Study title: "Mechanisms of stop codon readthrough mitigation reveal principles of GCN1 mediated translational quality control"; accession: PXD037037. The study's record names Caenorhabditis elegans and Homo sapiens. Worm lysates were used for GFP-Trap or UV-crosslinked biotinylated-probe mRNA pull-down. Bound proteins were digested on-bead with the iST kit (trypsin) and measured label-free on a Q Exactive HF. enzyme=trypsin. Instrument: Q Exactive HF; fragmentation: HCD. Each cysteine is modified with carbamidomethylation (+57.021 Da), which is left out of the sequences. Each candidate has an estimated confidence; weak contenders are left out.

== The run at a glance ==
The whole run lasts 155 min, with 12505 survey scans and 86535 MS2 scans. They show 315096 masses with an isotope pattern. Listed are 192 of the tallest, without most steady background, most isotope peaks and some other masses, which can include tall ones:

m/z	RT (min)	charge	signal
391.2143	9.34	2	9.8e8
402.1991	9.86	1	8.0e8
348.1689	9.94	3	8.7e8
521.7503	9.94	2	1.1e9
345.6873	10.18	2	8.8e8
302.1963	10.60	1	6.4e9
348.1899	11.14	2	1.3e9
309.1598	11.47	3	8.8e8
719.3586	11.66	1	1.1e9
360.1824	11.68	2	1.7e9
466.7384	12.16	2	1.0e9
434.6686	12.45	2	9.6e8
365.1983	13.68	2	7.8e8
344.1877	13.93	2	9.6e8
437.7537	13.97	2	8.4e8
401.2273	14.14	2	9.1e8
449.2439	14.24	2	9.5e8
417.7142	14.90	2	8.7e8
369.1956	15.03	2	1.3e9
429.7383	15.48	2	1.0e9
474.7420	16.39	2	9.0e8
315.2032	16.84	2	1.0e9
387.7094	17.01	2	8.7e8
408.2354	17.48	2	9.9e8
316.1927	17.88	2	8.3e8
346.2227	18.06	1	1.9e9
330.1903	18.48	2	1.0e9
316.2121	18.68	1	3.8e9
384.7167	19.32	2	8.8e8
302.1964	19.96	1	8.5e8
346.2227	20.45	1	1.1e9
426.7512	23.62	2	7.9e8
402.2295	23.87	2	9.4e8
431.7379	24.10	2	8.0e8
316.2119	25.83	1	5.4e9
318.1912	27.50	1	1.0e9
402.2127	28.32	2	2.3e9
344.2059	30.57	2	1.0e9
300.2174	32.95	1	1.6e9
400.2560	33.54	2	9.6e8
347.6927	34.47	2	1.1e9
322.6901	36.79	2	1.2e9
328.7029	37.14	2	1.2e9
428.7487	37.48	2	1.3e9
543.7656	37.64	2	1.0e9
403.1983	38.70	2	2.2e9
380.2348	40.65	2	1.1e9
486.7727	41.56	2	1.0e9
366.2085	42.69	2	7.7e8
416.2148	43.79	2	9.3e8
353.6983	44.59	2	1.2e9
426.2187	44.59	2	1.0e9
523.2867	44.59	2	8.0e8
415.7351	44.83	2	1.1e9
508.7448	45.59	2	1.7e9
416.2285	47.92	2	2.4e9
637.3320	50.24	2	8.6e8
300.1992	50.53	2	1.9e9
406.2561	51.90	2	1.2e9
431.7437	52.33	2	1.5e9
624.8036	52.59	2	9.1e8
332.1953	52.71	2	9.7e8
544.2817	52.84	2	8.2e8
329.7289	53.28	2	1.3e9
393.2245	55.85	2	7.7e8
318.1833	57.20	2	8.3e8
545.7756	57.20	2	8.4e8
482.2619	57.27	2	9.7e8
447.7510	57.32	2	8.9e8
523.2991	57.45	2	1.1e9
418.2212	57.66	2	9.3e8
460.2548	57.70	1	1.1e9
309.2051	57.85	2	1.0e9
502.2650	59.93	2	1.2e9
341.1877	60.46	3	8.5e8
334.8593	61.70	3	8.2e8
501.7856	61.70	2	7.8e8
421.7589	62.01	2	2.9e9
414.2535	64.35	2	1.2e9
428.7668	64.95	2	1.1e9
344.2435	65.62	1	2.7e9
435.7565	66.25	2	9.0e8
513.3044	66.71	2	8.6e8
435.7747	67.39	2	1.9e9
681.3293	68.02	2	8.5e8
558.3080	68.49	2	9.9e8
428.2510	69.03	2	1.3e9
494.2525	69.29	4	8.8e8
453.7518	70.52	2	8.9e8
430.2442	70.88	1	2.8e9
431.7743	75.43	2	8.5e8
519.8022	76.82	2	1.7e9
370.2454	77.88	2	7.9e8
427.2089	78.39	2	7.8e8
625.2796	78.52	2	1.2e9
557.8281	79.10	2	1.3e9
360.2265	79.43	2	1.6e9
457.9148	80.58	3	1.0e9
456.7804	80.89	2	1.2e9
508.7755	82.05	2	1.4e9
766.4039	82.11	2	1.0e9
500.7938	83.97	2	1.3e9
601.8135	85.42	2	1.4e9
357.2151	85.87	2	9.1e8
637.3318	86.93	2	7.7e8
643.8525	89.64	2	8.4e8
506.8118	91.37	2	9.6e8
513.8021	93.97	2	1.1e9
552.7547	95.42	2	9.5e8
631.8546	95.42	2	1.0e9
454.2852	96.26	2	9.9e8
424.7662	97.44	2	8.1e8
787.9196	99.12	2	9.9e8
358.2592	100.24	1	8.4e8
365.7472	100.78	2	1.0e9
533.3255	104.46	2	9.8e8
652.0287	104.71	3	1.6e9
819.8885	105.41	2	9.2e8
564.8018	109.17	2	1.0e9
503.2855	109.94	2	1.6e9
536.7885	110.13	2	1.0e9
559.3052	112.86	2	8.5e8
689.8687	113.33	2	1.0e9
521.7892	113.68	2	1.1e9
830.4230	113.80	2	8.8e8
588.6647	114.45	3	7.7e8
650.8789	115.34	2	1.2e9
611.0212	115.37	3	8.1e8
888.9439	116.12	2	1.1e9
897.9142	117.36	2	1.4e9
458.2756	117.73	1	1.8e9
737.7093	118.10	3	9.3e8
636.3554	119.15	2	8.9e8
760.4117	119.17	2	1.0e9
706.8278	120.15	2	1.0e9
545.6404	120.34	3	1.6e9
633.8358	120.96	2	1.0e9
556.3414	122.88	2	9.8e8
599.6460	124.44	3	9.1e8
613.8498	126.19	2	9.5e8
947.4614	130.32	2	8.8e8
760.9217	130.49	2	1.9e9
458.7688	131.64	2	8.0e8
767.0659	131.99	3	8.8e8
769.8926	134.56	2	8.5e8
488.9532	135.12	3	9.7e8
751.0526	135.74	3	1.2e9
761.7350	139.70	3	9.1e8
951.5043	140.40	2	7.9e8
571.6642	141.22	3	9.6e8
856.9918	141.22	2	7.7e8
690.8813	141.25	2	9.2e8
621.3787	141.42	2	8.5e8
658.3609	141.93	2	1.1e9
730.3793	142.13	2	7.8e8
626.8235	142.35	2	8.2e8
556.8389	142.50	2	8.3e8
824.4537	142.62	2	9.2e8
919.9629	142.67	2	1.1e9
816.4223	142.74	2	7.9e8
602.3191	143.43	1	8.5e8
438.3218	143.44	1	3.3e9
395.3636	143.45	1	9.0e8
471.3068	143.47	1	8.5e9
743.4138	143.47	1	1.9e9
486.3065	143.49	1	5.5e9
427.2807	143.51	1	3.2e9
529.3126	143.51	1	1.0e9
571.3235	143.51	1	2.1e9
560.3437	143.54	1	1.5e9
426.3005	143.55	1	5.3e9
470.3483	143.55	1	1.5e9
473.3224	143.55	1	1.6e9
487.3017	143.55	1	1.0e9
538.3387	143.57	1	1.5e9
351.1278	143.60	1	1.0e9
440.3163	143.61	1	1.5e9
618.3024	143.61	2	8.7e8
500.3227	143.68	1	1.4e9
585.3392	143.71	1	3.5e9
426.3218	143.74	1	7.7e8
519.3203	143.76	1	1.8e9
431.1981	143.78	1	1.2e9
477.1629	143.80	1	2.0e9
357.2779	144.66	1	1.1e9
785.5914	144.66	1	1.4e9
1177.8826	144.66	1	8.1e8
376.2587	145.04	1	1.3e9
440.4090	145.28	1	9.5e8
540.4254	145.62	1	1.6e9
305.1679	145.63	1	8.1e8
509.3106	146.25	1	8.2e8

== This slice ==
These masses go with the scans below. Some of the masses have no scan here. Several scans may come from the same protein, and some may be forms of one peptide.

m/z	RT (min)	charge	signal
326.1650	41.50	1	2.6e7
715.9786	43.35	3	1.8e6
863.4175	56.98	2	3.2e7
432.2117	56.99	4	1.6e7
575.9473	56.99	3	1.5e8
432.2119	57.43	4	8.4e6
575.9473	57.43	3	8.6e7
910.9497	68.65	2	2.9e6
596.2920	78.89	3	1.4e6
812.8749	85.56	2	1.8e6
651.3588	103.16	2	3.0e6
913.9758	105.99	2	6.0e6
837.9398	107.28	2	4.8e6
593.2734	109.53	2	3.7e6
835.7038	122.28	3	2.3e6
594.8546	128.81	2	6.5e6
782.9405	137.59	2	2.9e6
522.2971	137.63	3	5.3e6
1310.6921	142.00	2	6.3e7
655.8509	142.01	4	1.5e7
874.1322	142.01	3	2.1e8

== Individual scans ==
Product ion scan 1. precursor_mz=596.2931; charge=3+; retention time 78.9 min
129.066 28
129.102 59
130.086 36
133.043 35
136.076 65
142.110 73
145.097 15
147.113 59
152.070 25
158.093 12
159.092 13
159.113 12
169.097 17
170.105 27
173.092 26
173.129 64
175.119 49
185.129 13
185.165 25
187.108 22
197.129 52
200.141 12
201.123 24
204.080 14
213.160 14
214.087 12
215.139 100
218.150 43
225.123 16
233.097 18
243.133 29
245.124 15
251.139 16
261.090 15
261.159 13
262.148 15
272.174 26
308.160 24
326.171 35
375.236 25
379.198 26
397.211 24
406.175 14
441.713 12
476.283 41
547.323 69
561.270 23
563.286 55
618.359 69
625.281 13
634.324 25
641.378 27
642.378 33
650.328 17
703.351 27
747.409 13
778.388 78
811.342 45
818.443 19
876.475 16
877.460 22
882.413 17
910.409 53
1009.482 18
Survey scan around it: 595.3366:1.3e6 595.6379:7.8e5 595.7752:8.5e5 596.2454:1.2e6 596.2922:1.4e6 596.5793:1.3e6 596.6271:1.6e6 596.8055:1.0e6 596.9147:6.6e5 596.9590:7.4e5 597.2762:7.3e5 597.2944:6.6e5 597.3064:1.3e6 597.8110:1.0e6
Ion assignments:
175.119,y1
262.148,y2
375.236,y3
476.283,y4
547.323,y5
618.359,y6
778.388,y7
877.460,y8
650.328,y12²⁺
261.090,b2
625.281,b5
811.342,b7
406.175,b7²⁺
910.409,b8
1009.482,b9
158.093,y1-NH3
245.124,y2-NH3
233.097,a2
882.413,a8
133.043,imm C(cam)
Match: MELNHGEVVCAATISR [0.99]

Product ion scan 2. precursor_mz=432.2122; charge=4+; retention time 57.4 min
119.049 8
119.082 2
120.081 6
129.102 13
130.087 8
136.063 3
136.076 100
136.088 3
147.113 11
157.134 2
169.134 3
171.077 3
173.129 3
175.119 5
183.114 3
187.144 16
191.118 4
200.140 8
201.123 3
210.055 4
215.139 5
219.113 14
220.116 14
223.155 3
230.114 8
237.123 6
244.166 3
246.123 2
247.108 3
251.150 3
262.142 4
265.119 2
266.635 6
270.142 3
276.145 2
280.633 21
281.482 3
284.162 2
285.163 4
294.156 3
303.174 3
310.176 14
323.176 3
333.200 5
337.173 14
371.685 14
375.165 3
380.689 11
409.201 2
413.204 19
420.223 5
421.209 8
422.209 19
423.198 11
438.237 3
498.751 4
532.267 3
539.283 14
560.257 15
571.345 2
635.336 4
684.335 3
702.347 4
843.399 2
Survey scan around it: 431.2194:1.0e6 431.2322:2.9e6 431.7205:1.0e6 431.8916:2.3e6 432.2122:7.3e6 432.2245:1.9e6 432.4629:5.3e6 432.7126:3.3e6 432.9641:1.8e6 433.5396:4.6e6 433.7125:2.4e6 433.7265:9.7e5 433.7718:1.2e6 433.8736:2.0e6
Ion assignments:
147.113,y1
310.176,y2
438.237,y3
539.283,y4
270.142,y4²⁺
702.347,y5
294.156,b3
423.198,b4
560.257,b5
280.633,b5²⁺
337.173,b6²⁺
380.689,b7²⁺
129.102,y1-H2O
130.087,y1-NH3
420.223,y3-H2O
421.209,y3-NH3
684.335,y5-H2O
276.145,b3-H2O
371.685,b7-H2O²⁺
422.209,b8-H2O²⁺
173.129,internal LS-CO
183.114,internal LS-H2O
201.123,internal LS
223.155,internal HL-CO
230.114,internal TQ
237.123,internal TY-CO
247.108,internal TY-H2O
251.150,internal HL
265.119,internal TY
136.076,imm Y
Match: HGVEHLSTYYTQYK [0.99]

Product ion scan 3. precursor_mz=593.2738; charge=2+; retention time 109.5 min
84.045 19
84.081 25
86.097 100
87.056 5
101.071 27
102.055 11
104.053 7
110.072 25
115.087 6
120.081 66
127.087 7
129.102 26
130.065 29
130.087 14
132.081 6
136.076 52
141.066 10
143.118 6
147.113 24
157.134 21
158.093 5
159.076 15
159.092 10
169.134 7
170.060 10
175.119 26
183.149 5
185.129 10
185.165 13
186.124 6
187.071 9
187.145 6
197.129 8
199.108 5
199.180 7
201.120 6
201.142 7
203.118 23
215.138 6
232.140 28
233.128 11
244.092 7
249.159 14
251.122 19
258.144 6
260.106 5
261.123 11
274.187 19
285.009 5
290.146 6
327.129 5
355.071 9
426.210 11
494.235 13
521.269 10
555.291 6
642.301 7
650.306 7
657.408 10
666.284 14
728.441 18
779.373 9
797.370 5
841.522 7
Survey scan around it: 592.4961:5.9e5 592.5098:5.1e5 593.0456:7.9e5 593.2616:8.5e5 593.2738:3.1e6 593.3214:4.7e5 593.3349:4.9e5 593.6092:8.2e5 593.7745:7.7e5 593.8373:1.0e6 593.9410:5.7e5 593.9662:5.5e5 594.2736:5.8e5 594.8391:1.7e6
Ion assignments:
175.119,y1
232.140,y2
494.235,y4
666.284,y6
779.373,y7
158.093,y1-NH3
251.122,a2
84.045,imm Q-NH3
86.097,imm L/I
101.071,imm Q
104.053,imm M
120.081,imm F
Match: FMQLGDFN[Deamidated]GR [0.70]; or other [0.30]

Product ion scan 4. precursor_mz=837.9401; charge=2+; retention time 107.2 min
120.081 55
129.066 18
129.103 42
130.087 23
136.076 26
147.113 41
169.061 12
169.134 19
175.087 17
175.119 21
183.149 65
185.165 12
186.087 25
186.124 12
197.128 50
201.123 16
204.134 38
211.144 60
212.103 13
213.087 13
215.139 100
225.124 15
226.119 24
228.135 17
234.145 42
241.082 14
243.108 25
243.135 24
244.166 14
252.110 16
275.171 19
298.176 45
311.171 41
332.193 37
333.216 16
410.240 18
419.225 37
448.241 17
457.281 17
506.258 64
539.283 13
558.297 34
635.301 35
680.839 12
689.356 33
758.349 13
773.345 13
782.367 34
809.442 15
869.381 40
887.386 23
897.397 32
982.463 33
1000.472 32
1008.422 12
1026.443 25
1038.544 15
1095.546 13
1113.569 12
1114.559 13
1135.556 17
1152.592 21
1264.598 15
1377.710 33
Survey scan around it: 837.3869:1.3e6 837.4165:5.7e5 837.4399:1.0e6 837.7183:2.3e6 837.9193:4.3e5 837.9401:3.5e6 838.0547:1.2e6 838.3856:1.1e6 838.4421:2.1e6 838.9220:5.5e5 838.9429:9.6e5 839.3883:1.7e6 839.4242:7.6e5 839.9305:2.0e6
Ion assignments:
147.113,y1
234.145,y2
333.216,y3
448.241,y4
809.442,y7
1038.544,y9
1152.592,y10
1377.710,y12
689.356,y12²⁺
211.144,b2
298.176,b3
1114.559,b10
129.103,y1-H2O
130.087,y1-NH3
1135.556,y10-NH3
680.839,y12-NH3²⁺
506.258,b5-NH3
183.149,a2
120.081,imm F
Match: PLSPQNTQTFLDVSK [0.99]

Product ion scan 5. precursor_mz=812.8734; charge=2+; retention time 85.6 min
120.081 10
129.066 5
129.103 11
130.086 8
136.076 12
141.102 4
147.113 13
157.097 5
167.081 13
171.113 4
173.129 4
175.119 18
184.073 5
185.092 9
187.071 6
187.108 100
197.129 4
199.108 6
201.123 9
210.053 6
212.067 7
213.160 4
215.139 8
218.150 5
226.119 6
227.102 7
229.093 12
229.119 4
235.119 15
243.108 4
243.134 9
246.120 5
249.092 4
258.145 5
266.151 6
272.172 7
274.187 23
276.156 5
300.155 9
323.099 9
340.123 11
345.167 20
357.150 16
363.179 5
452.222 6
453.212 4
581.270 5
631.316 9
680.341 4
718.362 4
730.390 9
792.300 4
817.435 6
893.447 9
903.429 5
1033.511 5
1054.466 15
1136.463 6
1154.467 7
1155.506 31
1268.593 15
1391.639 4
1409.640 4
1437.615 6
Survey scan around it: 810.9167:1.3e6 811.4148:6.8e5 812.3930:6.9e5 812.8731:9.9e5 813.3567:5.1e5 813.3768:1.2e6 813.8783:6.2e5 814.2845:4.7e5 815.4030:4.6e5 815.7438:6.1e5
Ion assignments: no ion series assigned
Match: none found

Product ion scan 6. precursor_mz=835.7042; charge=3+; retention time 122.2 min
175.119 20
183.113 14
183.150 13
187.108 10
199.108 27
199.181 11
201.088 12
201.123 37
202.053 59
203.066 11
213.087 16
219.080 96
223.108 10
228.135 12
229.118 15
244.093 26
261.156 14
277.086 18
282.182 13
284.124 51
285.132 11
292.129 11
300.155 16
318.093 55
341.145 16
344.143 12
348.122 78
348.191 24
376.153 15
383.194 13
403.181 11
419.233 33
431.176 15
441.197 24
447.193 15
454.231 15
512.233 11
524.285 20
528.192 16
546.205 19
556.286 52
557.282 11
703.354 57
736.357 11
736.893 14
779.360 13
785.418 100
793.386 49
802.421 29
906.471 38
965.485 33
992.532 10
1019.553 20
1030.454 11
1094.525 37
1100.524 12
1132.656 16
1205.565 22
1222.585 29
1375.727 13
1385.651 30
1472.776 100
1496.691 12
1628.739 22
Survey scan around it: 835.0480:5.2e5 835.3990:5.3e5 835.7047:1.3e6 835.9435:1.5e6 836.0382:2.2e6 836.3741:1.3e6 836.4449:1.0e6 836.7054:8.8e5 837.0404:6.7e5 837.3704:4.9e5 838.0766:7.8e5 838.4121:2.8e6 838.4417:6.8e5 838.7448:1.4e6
Ion assignments:
261.156,y2
348.191,y3
556.286,y5
703.354,y6
802.421,y7
965.485,y8
1094.525,y9
1222.585,y10
1385.651,y11
1628.739,y13
219.080,b2
348.122,b3
447.193,b4
1205.565,y10-NH3
1496.691,y12-NH3
284.124,b3-CH4SO
383.194,b4-CH4SO
318.093,internal SDD
344.143,internal DDI
376.153,internal M[Oxidation]EV
431.176,internal EVSD
Match: AM[Oxidation]EVSDDIDQYQEYVFHASNK [0.99]
Likely co-fragmented peptide: TPPGGELIIGPDVSYR [z=2] - y1 175.119, b2 199.108, y4 524.285, y7 793.386, y8 906.471, y9 1019.553, y13 1375.727, y14 1472.776

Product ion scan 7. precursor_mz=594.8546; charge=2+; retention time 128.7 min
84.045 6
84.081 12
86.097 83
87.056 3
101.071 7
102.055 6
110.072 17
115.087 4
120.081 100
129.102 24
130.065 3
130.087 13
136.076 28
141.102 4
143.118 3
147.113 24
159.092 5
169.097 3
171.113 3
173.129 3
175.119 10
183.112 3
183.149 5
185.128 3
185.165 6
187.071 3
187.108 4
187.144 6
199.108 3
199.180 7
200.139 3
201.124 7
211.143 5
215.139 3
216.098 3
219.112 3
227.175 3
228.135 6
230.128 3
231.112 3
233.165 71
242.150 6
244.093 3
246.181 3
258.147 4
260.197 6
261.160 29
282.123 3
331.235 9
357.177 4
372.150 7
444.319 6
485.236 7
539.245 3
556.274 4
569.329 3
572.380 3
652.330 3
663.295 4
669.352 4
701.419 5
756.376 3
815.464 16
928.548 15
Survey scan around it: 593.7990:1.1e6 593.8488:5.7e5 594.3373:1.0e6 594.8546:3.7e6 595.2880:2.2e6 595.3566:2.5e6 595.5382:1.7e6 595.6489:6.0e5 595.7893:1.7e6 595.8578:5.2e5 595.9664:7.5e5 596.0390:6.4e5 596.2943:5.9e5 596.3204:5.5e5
Ion assignments:
147.113,y1
260.197,y2
331.235,y3
444.319,y4
572.380,y5
701.419,y6
815.464,y7
928.548,y8
261.160,b2
129.102,y1-H2O
130.087,y1-NH3
233.165,a2
185.128,internal LA
199.180,internal LL-CO
200.139,internal LN-CO
216.098,internal NE-CO
227.175,internal LL
228.135,internal LN
242.150,internal QL
244.093,internal NE
357.177,internal LNE
372.150,internal NEQ
485.236,internal LNEQ
84.045,imm E-H2O
84.081,imm K-NH3
86.097,imm L/I
87.056,imm N
101.071,imm Q
102.055,imm E
120.081,imm F
Match: FLLNEQLALK [0.99]

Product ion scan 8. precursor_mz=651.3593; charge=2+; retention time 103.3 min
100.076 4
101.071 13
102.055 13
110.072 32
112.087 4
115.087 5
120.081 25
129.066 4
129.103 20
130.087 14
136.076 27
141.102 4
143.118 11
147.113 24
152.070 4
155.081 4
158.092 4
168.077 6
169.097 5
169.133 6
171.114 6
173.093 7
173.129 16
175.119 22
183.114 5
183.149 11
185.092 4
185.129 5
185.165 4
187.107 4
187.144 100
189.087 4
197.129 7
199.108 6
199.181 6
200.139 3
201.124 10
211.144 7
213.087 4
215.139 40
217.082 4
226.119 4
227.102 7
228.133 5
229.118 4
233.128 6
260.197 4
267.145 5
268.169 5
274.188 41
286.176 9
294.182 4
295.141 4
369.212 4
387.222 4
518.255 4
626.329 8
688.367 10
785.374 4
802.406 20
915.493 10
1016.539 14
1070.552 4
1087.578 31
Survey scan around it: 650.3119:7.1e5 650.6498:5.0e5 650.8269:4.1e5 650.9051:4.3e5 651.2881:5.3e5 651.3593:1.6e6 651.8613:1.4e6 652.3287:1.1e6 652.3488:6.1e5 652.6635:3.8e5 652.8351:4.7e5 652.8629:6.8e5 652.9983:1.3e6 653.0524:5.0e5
Ion assignments:
175.119,y1
274.188,y2
518.255,y4
688.367,y6
802.406,y7
915.493,y8
1016.539,y9
1087.578,y10
215.139,b2
286.176,b3
387.222,b4
158.092,y1-NH3
785.374,y7-NH3
1070.552,y10-NH3
197.129,b2-H2O
268.169,b3-H2O
369.212,b4-H2O
187.144,a2
143.118,internal GL-CO
155.081,internal AT-H2O
171.114,internal GL
173.093,internal AT
185.129,internal IA
200.139,internal LN-CO
228.133,internal LN
102.055,imm E
112.087,imm R-NH3
Match: TIATLNGLEDVR [0.99]

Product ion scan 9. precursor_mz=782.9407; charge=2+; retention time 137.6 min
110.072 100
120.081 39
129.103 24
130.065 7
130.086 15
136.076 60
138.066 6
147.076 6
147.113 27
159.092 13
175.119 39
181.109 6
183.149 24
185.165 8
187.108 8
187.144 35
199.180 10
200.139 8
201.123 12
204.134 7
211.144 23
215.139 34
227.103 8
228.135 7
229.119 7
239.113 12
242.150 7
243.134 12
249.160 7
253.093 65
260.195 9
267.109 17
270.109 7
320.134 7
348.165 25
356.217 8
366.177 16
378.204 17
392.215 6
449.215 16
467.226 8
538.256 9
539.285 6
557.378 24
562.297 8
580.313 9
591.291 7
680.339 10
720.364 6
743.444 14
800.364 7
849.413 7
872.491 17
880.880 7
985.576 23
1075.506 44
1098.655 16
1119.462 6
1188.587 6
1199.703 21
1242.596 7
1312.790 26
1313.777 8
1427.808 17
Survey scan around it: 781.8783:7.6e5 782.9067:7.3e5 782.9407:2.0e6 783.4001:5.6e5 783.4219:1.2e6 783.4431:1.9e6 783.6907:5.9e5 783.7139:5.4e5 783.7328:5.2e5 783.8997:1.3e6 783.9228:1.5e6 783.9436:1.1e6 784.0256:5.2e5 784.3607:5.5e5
Ion assignments:
175.119,y1
557.378,y5
743.444,y7
872.491,y8
985.576,y9
1098.655,y10
1199.703,y11
1312.790,y12
1427.808,y13
253.093,b2
366.177,b3
467.226,b4
580.313,b5
348.165,b3-H2O
449.215,b4-H2O
562.297,b5-H2O
201.123,internal DL-CO
229.119,internal DL
243.134,internal LE
356.217,internal LLE
110.072,imm H
Match: HDLTLLEADAVLVR [0.99]
Likely co-fragmented peptide: TLYLPEEVSFPDR [z=2] - b2 215.139, b3 378.204, y6 720.364, y7 849.413, y9 1075.506, y10 1188.587

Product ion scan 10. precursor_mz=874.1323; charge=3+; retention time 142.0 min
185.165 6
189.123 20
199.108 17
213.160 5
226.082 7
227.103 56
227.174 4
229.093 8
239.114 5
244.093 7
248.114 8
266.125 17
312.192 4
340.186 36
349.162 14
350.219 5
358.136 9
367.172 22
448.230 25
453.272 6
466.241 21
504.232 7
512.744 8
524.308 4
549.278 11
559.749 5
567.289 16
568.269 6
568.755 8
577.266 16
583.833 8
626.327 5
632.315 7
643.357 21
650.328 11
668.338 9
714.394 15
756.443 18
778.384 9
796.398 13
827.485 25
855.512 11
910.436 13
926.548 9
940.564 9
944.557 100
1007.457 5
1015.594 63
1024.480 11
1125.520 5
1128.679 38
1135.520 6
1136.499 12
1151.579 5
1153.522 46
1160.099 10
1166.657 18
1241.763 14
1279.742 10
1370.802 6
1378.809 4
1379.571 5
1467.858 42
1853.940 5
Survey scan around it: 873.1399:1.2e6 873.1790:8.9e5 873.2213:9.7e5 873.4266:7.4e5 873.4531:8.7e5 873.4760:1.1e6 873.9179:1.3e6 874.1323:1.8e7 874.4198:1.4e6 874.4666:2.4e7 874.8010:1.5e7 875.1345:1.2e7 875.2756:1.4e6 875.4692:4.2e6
Ion assignments:
189.123,y2
944.557,y8
1015.594,y9
1128.679,y10
1241.763,y11
1370.802,y12
1467.858,y13
266.125,b3
367.172,b4
466.241,b5
567.289,b6
668.338,b7
796.398,b8
910.436,b9
1024.480,b10
512.744,b10²⁺
1153.522,b11
577.266,b11²⁺
1160.099,b21²⁺
926.548,y8-H2O
248.114,b3-H2O
349.162,b4-H2O
448.230,b5-H2O
549.278,b6-H2O
650.328,b7-H2O
778.384,b8-H2O
1007.457,b10-NH3
504.232,b10-NH3²⁺
1135.520,b11-H2O
1136.499,b11-NH3
568.755,b11-NH3²⁺
1151.579,b21-NH3²⁺
185.165,internal IV-CO
199.108,internal EP-CO
213.160,internal IV
226.082,internal NE-H2O
227.103,internal EP
227.174,internal LL
229.093,internal NN
239.114,internal HT
244.093,internal NE
340.186,internal PEL
358.136,internal NNE
453.272,internal PELL
524.308,internal PELLA
643.357,internal PLRFE
756.443,internal PLRFEI
Match: GAHTVTTQNNEPELLAPLRFEIVA [0.99]

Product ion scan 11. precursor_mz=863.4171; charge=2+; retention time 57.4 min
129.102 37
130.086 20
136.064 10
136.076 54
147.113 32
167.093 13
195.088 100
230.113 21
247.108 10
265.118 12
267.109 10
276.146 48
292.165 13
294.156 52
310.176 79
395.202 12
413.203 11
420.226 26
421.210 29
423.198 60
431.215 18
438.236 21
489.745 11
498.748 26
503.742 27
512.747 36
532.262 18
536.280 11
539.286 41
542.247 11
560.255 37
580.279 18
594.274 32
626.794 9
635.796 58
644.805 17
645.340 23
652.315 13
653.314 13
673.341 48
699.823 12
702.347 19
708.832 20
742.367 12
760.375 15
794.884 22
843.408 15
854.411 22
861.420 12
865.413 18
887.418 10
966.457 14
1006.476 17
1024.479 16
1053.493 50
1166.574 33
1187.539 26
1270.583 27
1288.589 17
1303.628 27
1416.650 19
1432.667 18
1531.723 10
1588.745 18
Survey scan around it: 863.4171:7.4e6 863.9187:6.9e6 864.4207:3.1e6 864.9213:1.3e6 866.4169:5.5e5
The same neutral mass as scan 2, at another charge and at about the same time. Shared peaks include that scan's b3, b4, b5, y1, y2, y3, y4 and y5.
Ion assignments:
147.113,y1
310.176,y2
438.236,y3
539.286,y4
702.347,y5
865.413,y6
966.457,y7
1053.493,y8
1166.574,y9
1303.628,y10
652.315,y10²⁺
1432.667,y11
1531.723,y12
1588.745,y13
794.884,y13²⁺
195.088,b2
294.156,b3
423.198,b4
560.255,b5
673.341,b6
760.375,b7
861.420,b8
431.215,b8²⁺
1024.479,b9
512.747,b9²⁺
1187.539,b10
594.274,b10²⁺
1288.589,b11
644.805,b11²⁺
1416.650,b12
708.832,b12²⁺
129.102,y1-H2O
130.086,y1-NH3
292.165,y2-H2O
420.226,y3-H2O
421.210,y3-NH3
276.146,b3-H2O
542.247,b5-H2O
742.367,b7-H2O
843.408,b8-H2O
1006.476,b9-H2O
503.742,b9-H2O²⁺
1270.583,b11-H2O
635.796,b11-H2O²⁺
699.823,b12-H2O²⁺
167.093,a2
395.202,a4
532.262,a5
854.411,p-H2O²⁺
230.113,internal TQ
247.108,internal TY-H2O
265.118,internal TY
267.109,internal EH
136.076,imm Y
Match: HGVEHLSTYYTQYK [0.99]

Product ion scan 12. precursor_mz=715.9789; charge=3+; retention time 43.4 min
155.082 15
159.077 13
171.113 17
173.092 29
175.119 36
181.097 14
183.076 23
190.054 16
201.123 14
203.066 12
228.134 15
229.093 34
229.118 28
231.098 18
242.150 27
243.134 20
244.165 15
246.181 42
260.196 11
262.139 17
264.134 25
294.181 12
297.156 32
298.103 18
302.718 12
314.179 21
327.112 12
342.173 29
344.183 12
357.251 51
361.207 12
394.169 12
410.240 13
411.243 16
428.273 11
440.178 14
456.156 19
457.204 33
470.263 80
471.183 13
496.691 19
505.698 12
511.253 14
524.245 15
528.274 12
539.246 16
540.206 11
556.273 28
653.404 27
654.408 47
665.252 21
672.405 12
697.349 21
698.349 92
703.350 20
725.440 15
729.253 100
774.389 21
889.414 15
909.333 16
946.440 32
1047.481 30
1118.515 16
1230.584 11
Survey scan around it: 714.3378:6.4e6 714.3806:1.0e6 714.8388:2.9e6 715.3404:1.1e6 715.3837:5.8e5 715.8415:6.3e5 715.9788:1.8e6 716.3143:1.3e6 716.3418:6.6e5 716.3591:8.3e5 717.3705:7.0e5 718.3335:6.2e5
Ion assignments:
294.181,y2
703.350,y6
774.389,y7
889.414,y8
946.440,y9
1047.481,y10
524.245,y10²⁺
1118.515,y11
190.054,b1
327.112,b2
456.156,b3
729.253,b6
665.252,b6-CH4SO
909.333,b8-H2O
505.698,b9-H2O²⁺
Match: [Acetyl]-M[Oxidation]HESGEPTTATGDASANHFK [0.99]

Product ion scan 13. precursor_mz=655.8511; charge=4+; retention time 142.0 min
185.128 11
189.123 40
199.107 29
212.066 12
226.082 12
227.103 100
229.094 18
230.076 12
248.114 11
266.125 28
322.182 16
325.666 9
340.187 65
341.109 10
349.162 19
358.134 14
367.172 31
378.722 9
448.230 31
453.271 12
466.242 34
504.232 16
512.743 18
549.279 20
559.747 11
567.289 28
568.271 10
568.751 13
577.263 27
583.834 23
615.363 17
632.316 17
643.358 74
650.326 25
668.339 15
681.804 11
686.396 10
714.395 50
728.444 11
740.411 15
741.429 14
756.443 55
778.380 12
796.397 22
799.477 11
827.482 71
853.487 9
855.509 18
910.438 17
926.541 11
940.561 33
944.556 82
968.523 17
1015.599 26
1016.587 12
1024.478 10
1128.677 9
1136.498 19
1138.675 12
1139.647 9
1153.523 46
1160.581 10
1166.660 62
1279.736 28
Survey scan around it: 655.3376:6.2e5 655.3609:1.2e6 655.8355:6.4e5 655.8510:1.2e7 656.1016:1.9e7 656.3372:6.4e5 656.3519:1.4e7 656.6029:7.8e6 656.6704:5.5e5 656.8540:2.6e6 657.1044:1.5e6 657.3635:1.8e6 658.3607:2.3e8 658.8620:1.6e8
The same neutral mass as scan 10, in a different charge state and at about the same time. Shared peaks include that scan's b10, b10²⁺, b11, b11²⁺, y2, y8, y9 and y10.
Ion assignments:
189.123,y2
944.556,y8
1015.599,y9
1128.677,y10
266.125,b3
367.172,b4
466.242,b5
567.289,b6
668.339,b7
796.397,b8
910.438,b9
1024.478,b10
512.743,b10²⁺
1153.523,b11
577.263,b11²⁺
926.541,y8-H2O
248.114,b3-H2O
349.162,b4-H2O
448.230,b5-H2O
549.279,b6-H2O
650.326,b7-H2O
325.666,b7-H2O²⁺
778.380,b8-H2O
504.232,b10-NH3²⁺
1136.498,b11-NH3
568.751,b11-NH3²⁺
681.804,b13-NH3²⁺
185.128,internal LA
199.107,internal EP-CO
227.103,internal EP
229.094,internal NN
340.187,internal PEL
358.134,internal NNE
453.271,internal PELL
643.358,internal PLRFE
756.443,internal PLRFEI
Match: GAHTVTTQNNEPELLAPLRFEIVA [0.99]

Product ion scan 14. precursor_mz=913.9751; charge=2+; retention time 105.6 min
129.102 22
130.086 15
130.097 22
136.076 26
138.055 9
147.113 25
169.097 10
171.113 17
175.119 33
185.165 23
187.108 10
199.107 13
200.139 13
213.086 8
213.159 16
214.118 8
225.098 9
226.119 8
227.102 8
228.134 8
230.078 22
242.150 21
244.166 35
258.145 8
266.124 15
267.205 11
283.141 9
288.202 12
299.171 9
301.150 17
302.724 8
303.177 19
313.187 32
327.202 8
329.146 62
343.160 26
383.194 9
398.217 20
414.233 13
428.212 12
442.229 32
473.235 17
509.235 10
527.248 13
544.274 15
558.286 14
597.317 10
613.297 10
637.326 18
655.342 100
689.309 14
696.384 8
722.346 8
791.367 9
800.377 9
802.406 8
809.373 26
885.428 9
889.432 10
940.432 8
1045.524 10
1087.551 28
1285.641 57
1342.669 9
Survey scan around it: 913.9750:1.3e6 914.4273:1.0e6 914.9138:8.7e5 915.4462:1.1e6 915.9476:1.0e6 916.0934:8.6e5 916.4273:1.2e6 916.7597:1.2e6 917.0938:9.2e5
Ion assignments:
147.113,y1
558.286,y5
655.342,y6
802.406,y7
889.432,y8
1087.551,y10
544.274,y10²⁺
1285.641,y12
213.159,b2
442.229,b5
129.102,y1-H2O
130.086,y1-NH3
258.145,y2-NH3
637.326,y6-H2O
185.165,a2
414.233,a5
214.118,internal GGV
230.078,internal DGG
329.146,internal VDGG
509.235,internal PPDAQ
Match: IVDGGVPTPTSFPPDAQK at M+1 [0.99]

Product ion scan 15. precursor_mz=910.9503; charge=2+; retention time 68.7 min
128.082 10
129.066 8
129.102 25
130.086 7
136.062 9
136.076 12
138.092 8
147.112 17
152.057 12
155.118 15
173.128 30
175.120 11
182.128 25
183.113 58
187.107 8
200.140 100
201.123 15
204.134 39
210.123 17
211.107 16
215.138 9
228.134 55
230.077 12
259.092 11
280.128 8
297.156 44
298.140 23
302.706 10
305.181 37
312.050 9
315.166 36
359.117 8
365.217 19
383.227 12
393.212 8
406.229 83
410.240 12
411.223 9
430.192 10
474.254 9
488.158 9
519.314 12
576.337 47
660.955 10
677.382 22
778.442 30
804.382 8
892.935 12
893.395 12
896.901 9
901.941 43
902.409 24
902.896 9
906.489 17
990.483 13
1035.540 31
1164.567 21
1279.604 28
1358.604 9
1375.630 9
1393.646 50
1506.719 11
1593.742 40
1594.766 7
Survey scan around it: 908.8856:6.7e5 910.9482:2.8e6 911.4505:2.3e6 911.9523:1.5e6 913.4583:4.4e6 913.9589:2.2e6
Ion assignments:
147.112,y1
204.134,y2
305.181,y3
406.229,y4
519.314,y5
576.337,y6
677.382,y7
778.442,y8
906.489,y9
1035.540,y10
1164.567,y11
1279.604,y12
1393.646,y13
1506.719,y14
1593.742,y15
228.134,b2
315.166,b3
129.102,y1-H2O
130.086,y1-NH3
187.107,y2-NH3
1375.630,y13-H2O
210.123,b2-H2O
211.107,b2-NH3
297.156,b3-H2O
298.140,b3-NH3
410.240,b4-H2O
411.223,b4-NH3
200.140,a2
901.941,p-H2O²⁺
173.128,internal SI-CO
183.113,internal SI-H2O
201.123,internal SI
215.138,internal IT
230.077,internal ND
259.092,internal EE
359.117,internal NDE
430.192,internal SIND
488.158,internal NDEE
Match: QVSINDEEQTTGITTGK [0.99]

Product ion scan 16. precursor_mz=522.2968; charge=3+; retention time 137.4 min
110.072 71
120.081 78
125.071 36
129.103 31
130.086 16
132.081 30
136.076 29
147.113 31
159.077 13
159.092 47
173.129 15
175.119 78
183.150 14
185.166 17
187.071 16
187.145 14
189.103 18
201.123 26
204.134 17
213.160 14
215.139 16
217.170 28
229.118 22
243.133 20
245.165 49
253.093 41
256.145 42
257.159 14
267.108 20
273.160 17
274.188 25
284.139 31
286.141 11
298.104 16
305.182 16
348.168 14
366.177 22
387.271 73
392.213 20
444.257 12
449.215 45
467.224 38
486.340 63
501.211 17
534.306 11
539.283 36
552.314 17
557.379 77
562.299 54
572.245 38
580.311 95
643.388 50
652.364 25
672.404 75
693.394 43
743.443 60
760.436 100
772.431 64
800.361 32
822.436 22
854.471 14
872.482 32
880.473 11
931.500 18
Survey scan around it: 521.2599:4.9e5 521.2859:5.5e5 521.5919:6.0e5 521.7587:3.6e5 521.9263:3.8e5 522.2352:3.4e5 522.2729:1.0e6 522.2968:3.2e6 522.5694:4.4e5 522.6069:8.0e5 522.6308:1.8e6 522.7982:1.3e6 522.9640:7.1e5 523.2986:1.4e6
Same neutral mass as scan 9, at another charge and at about the same time. Shared peaks include that scan's b2, b3, b4, b5, y1, y5, y7 and y8.
Ion assignments:
175.119,y1
274.188,y2
387.271,y3
486.340,y4
557.379,y5
672.404,y6
743.443,y7
872.482,y8
253.093,b2
366.177,b3
467.224,b4
580.311,b5
693.394,b6
822.436,b7
257.159,y2-NH3
854.471,y8-H2O
348.168,b3-H2O
449.215,b4-H2O
562.299,b5-H2O
552.314,a5
159.077,internal AD-CO
185.166,internal VL-CO
187.071,internal AD
187.145,internal LT-CO
201.123,internal DL-CO
213.160,internal VL
215.139,internal LT
229.118,internal DL
243.133,internal LE
286.141,internal DAV
110.072,imm H
Match: HDLTLLEADAVLVR [0.99]
Likely co-fragmented peptide: HEAYAIDILFSTGK [z=3] - y1 147.113, y2 204.134, b2 267.108, y3 305.182, y4 392.213, b4 501.211, y5 539.283, b5 572.245, y6 652.364, b7 800.361, y8 880.473

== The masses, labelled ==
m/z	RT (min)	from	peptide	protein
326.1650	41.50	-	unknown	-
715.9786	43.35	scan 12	[Acetyl]-M[Oxidation]HESGEPTTATGDASANHFK	Mitochondrial ornithine transporter 1 (Q10050)
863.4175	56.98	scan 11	HGVEHLSTYYTQYK	rpl-21
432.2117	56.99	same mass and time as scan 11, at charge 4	HGVEHLSTYYTQYK	rpl-21
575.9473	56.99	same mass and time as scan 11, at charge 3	HGVEHLSTYYTQYK	rpl-21
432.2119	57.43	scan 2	HGVEHLSTYYTQYK	rpl-21
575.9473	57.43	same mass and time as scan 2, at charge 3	HGVEHLSTYYTQYK	rpl-21
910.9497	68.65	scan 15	QVSINDEEQTTGITTGK	C26B9.1
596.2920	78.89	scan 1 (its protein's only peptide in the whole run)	MELNHGEVVCAATISR	unc-37 (rests on one peptide)
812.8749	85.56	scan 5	unknown	-
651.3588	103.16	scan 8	TIATLNGLEDVR	Mitochondrial ornithine transporter 1 (Q10050)
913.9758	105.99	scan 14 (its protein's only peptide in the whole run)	IVDGGVPTPTSFPPDAQK at M+1	unc-37 (rests on one peptide)
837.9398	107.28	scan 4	PLSPQNTQTFLDVSK	C26B9.1
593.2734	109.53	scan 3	FMQLGDFN[Deamidated]GR (uncertain)	mrps-28, if the peptide is right
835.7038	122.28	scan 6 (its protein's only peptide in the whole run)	AM[Oxidation]EVSDDIDQYQEYVFHASNK	Peptidase_M13 domain-containing protein (Q09393) (rests on one peptide)
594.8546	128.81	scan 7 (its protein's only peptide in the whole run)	FLLNEQLALK	smrd-1 (rests on one peptide)
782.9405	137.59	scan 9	HDLTLLEADAVLVR	mrps-28
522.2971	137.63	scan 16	HDLTLLEADAVLVR	mrps-28
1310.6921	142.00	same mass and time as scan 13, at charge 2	GAHTVTTQNNEPELLAPLRFEIVA	rpl-21
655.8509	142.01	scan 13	GAHTVTTQNNEPELLAPLRFEIVA	rpl-21
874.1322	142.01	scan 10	GAHTVTTQNNEPELLAPLRFEIVA	rpl-21

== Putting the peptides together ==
- Scans 1 and 14: 2 peptides of Transcription factor unc-37 (unc-37, O02482). These scans cover residues 288-305 and 317-332 of its 612 residues.
- Scans 2, 10, 11 and 13: 2 peptides of Large ribosomal subunit protein eL21 (rpl-21, P34334). These scans cover residues 22-35 and 138-161 of its 161 residues.
- Scans 4 and 15: 2 peptides of PH domain-containing protein (C26B9.1, Q18202). These scans cover residues 22-38 and 106-120 of its 404 residues.
- Scans 8 and 12: 2 peptides of Mitochondrial ornithine transporter 1 (CELE_T10F2.2, Q10050). These scans cover residues 1-20 and 104-115 of its 301 residues.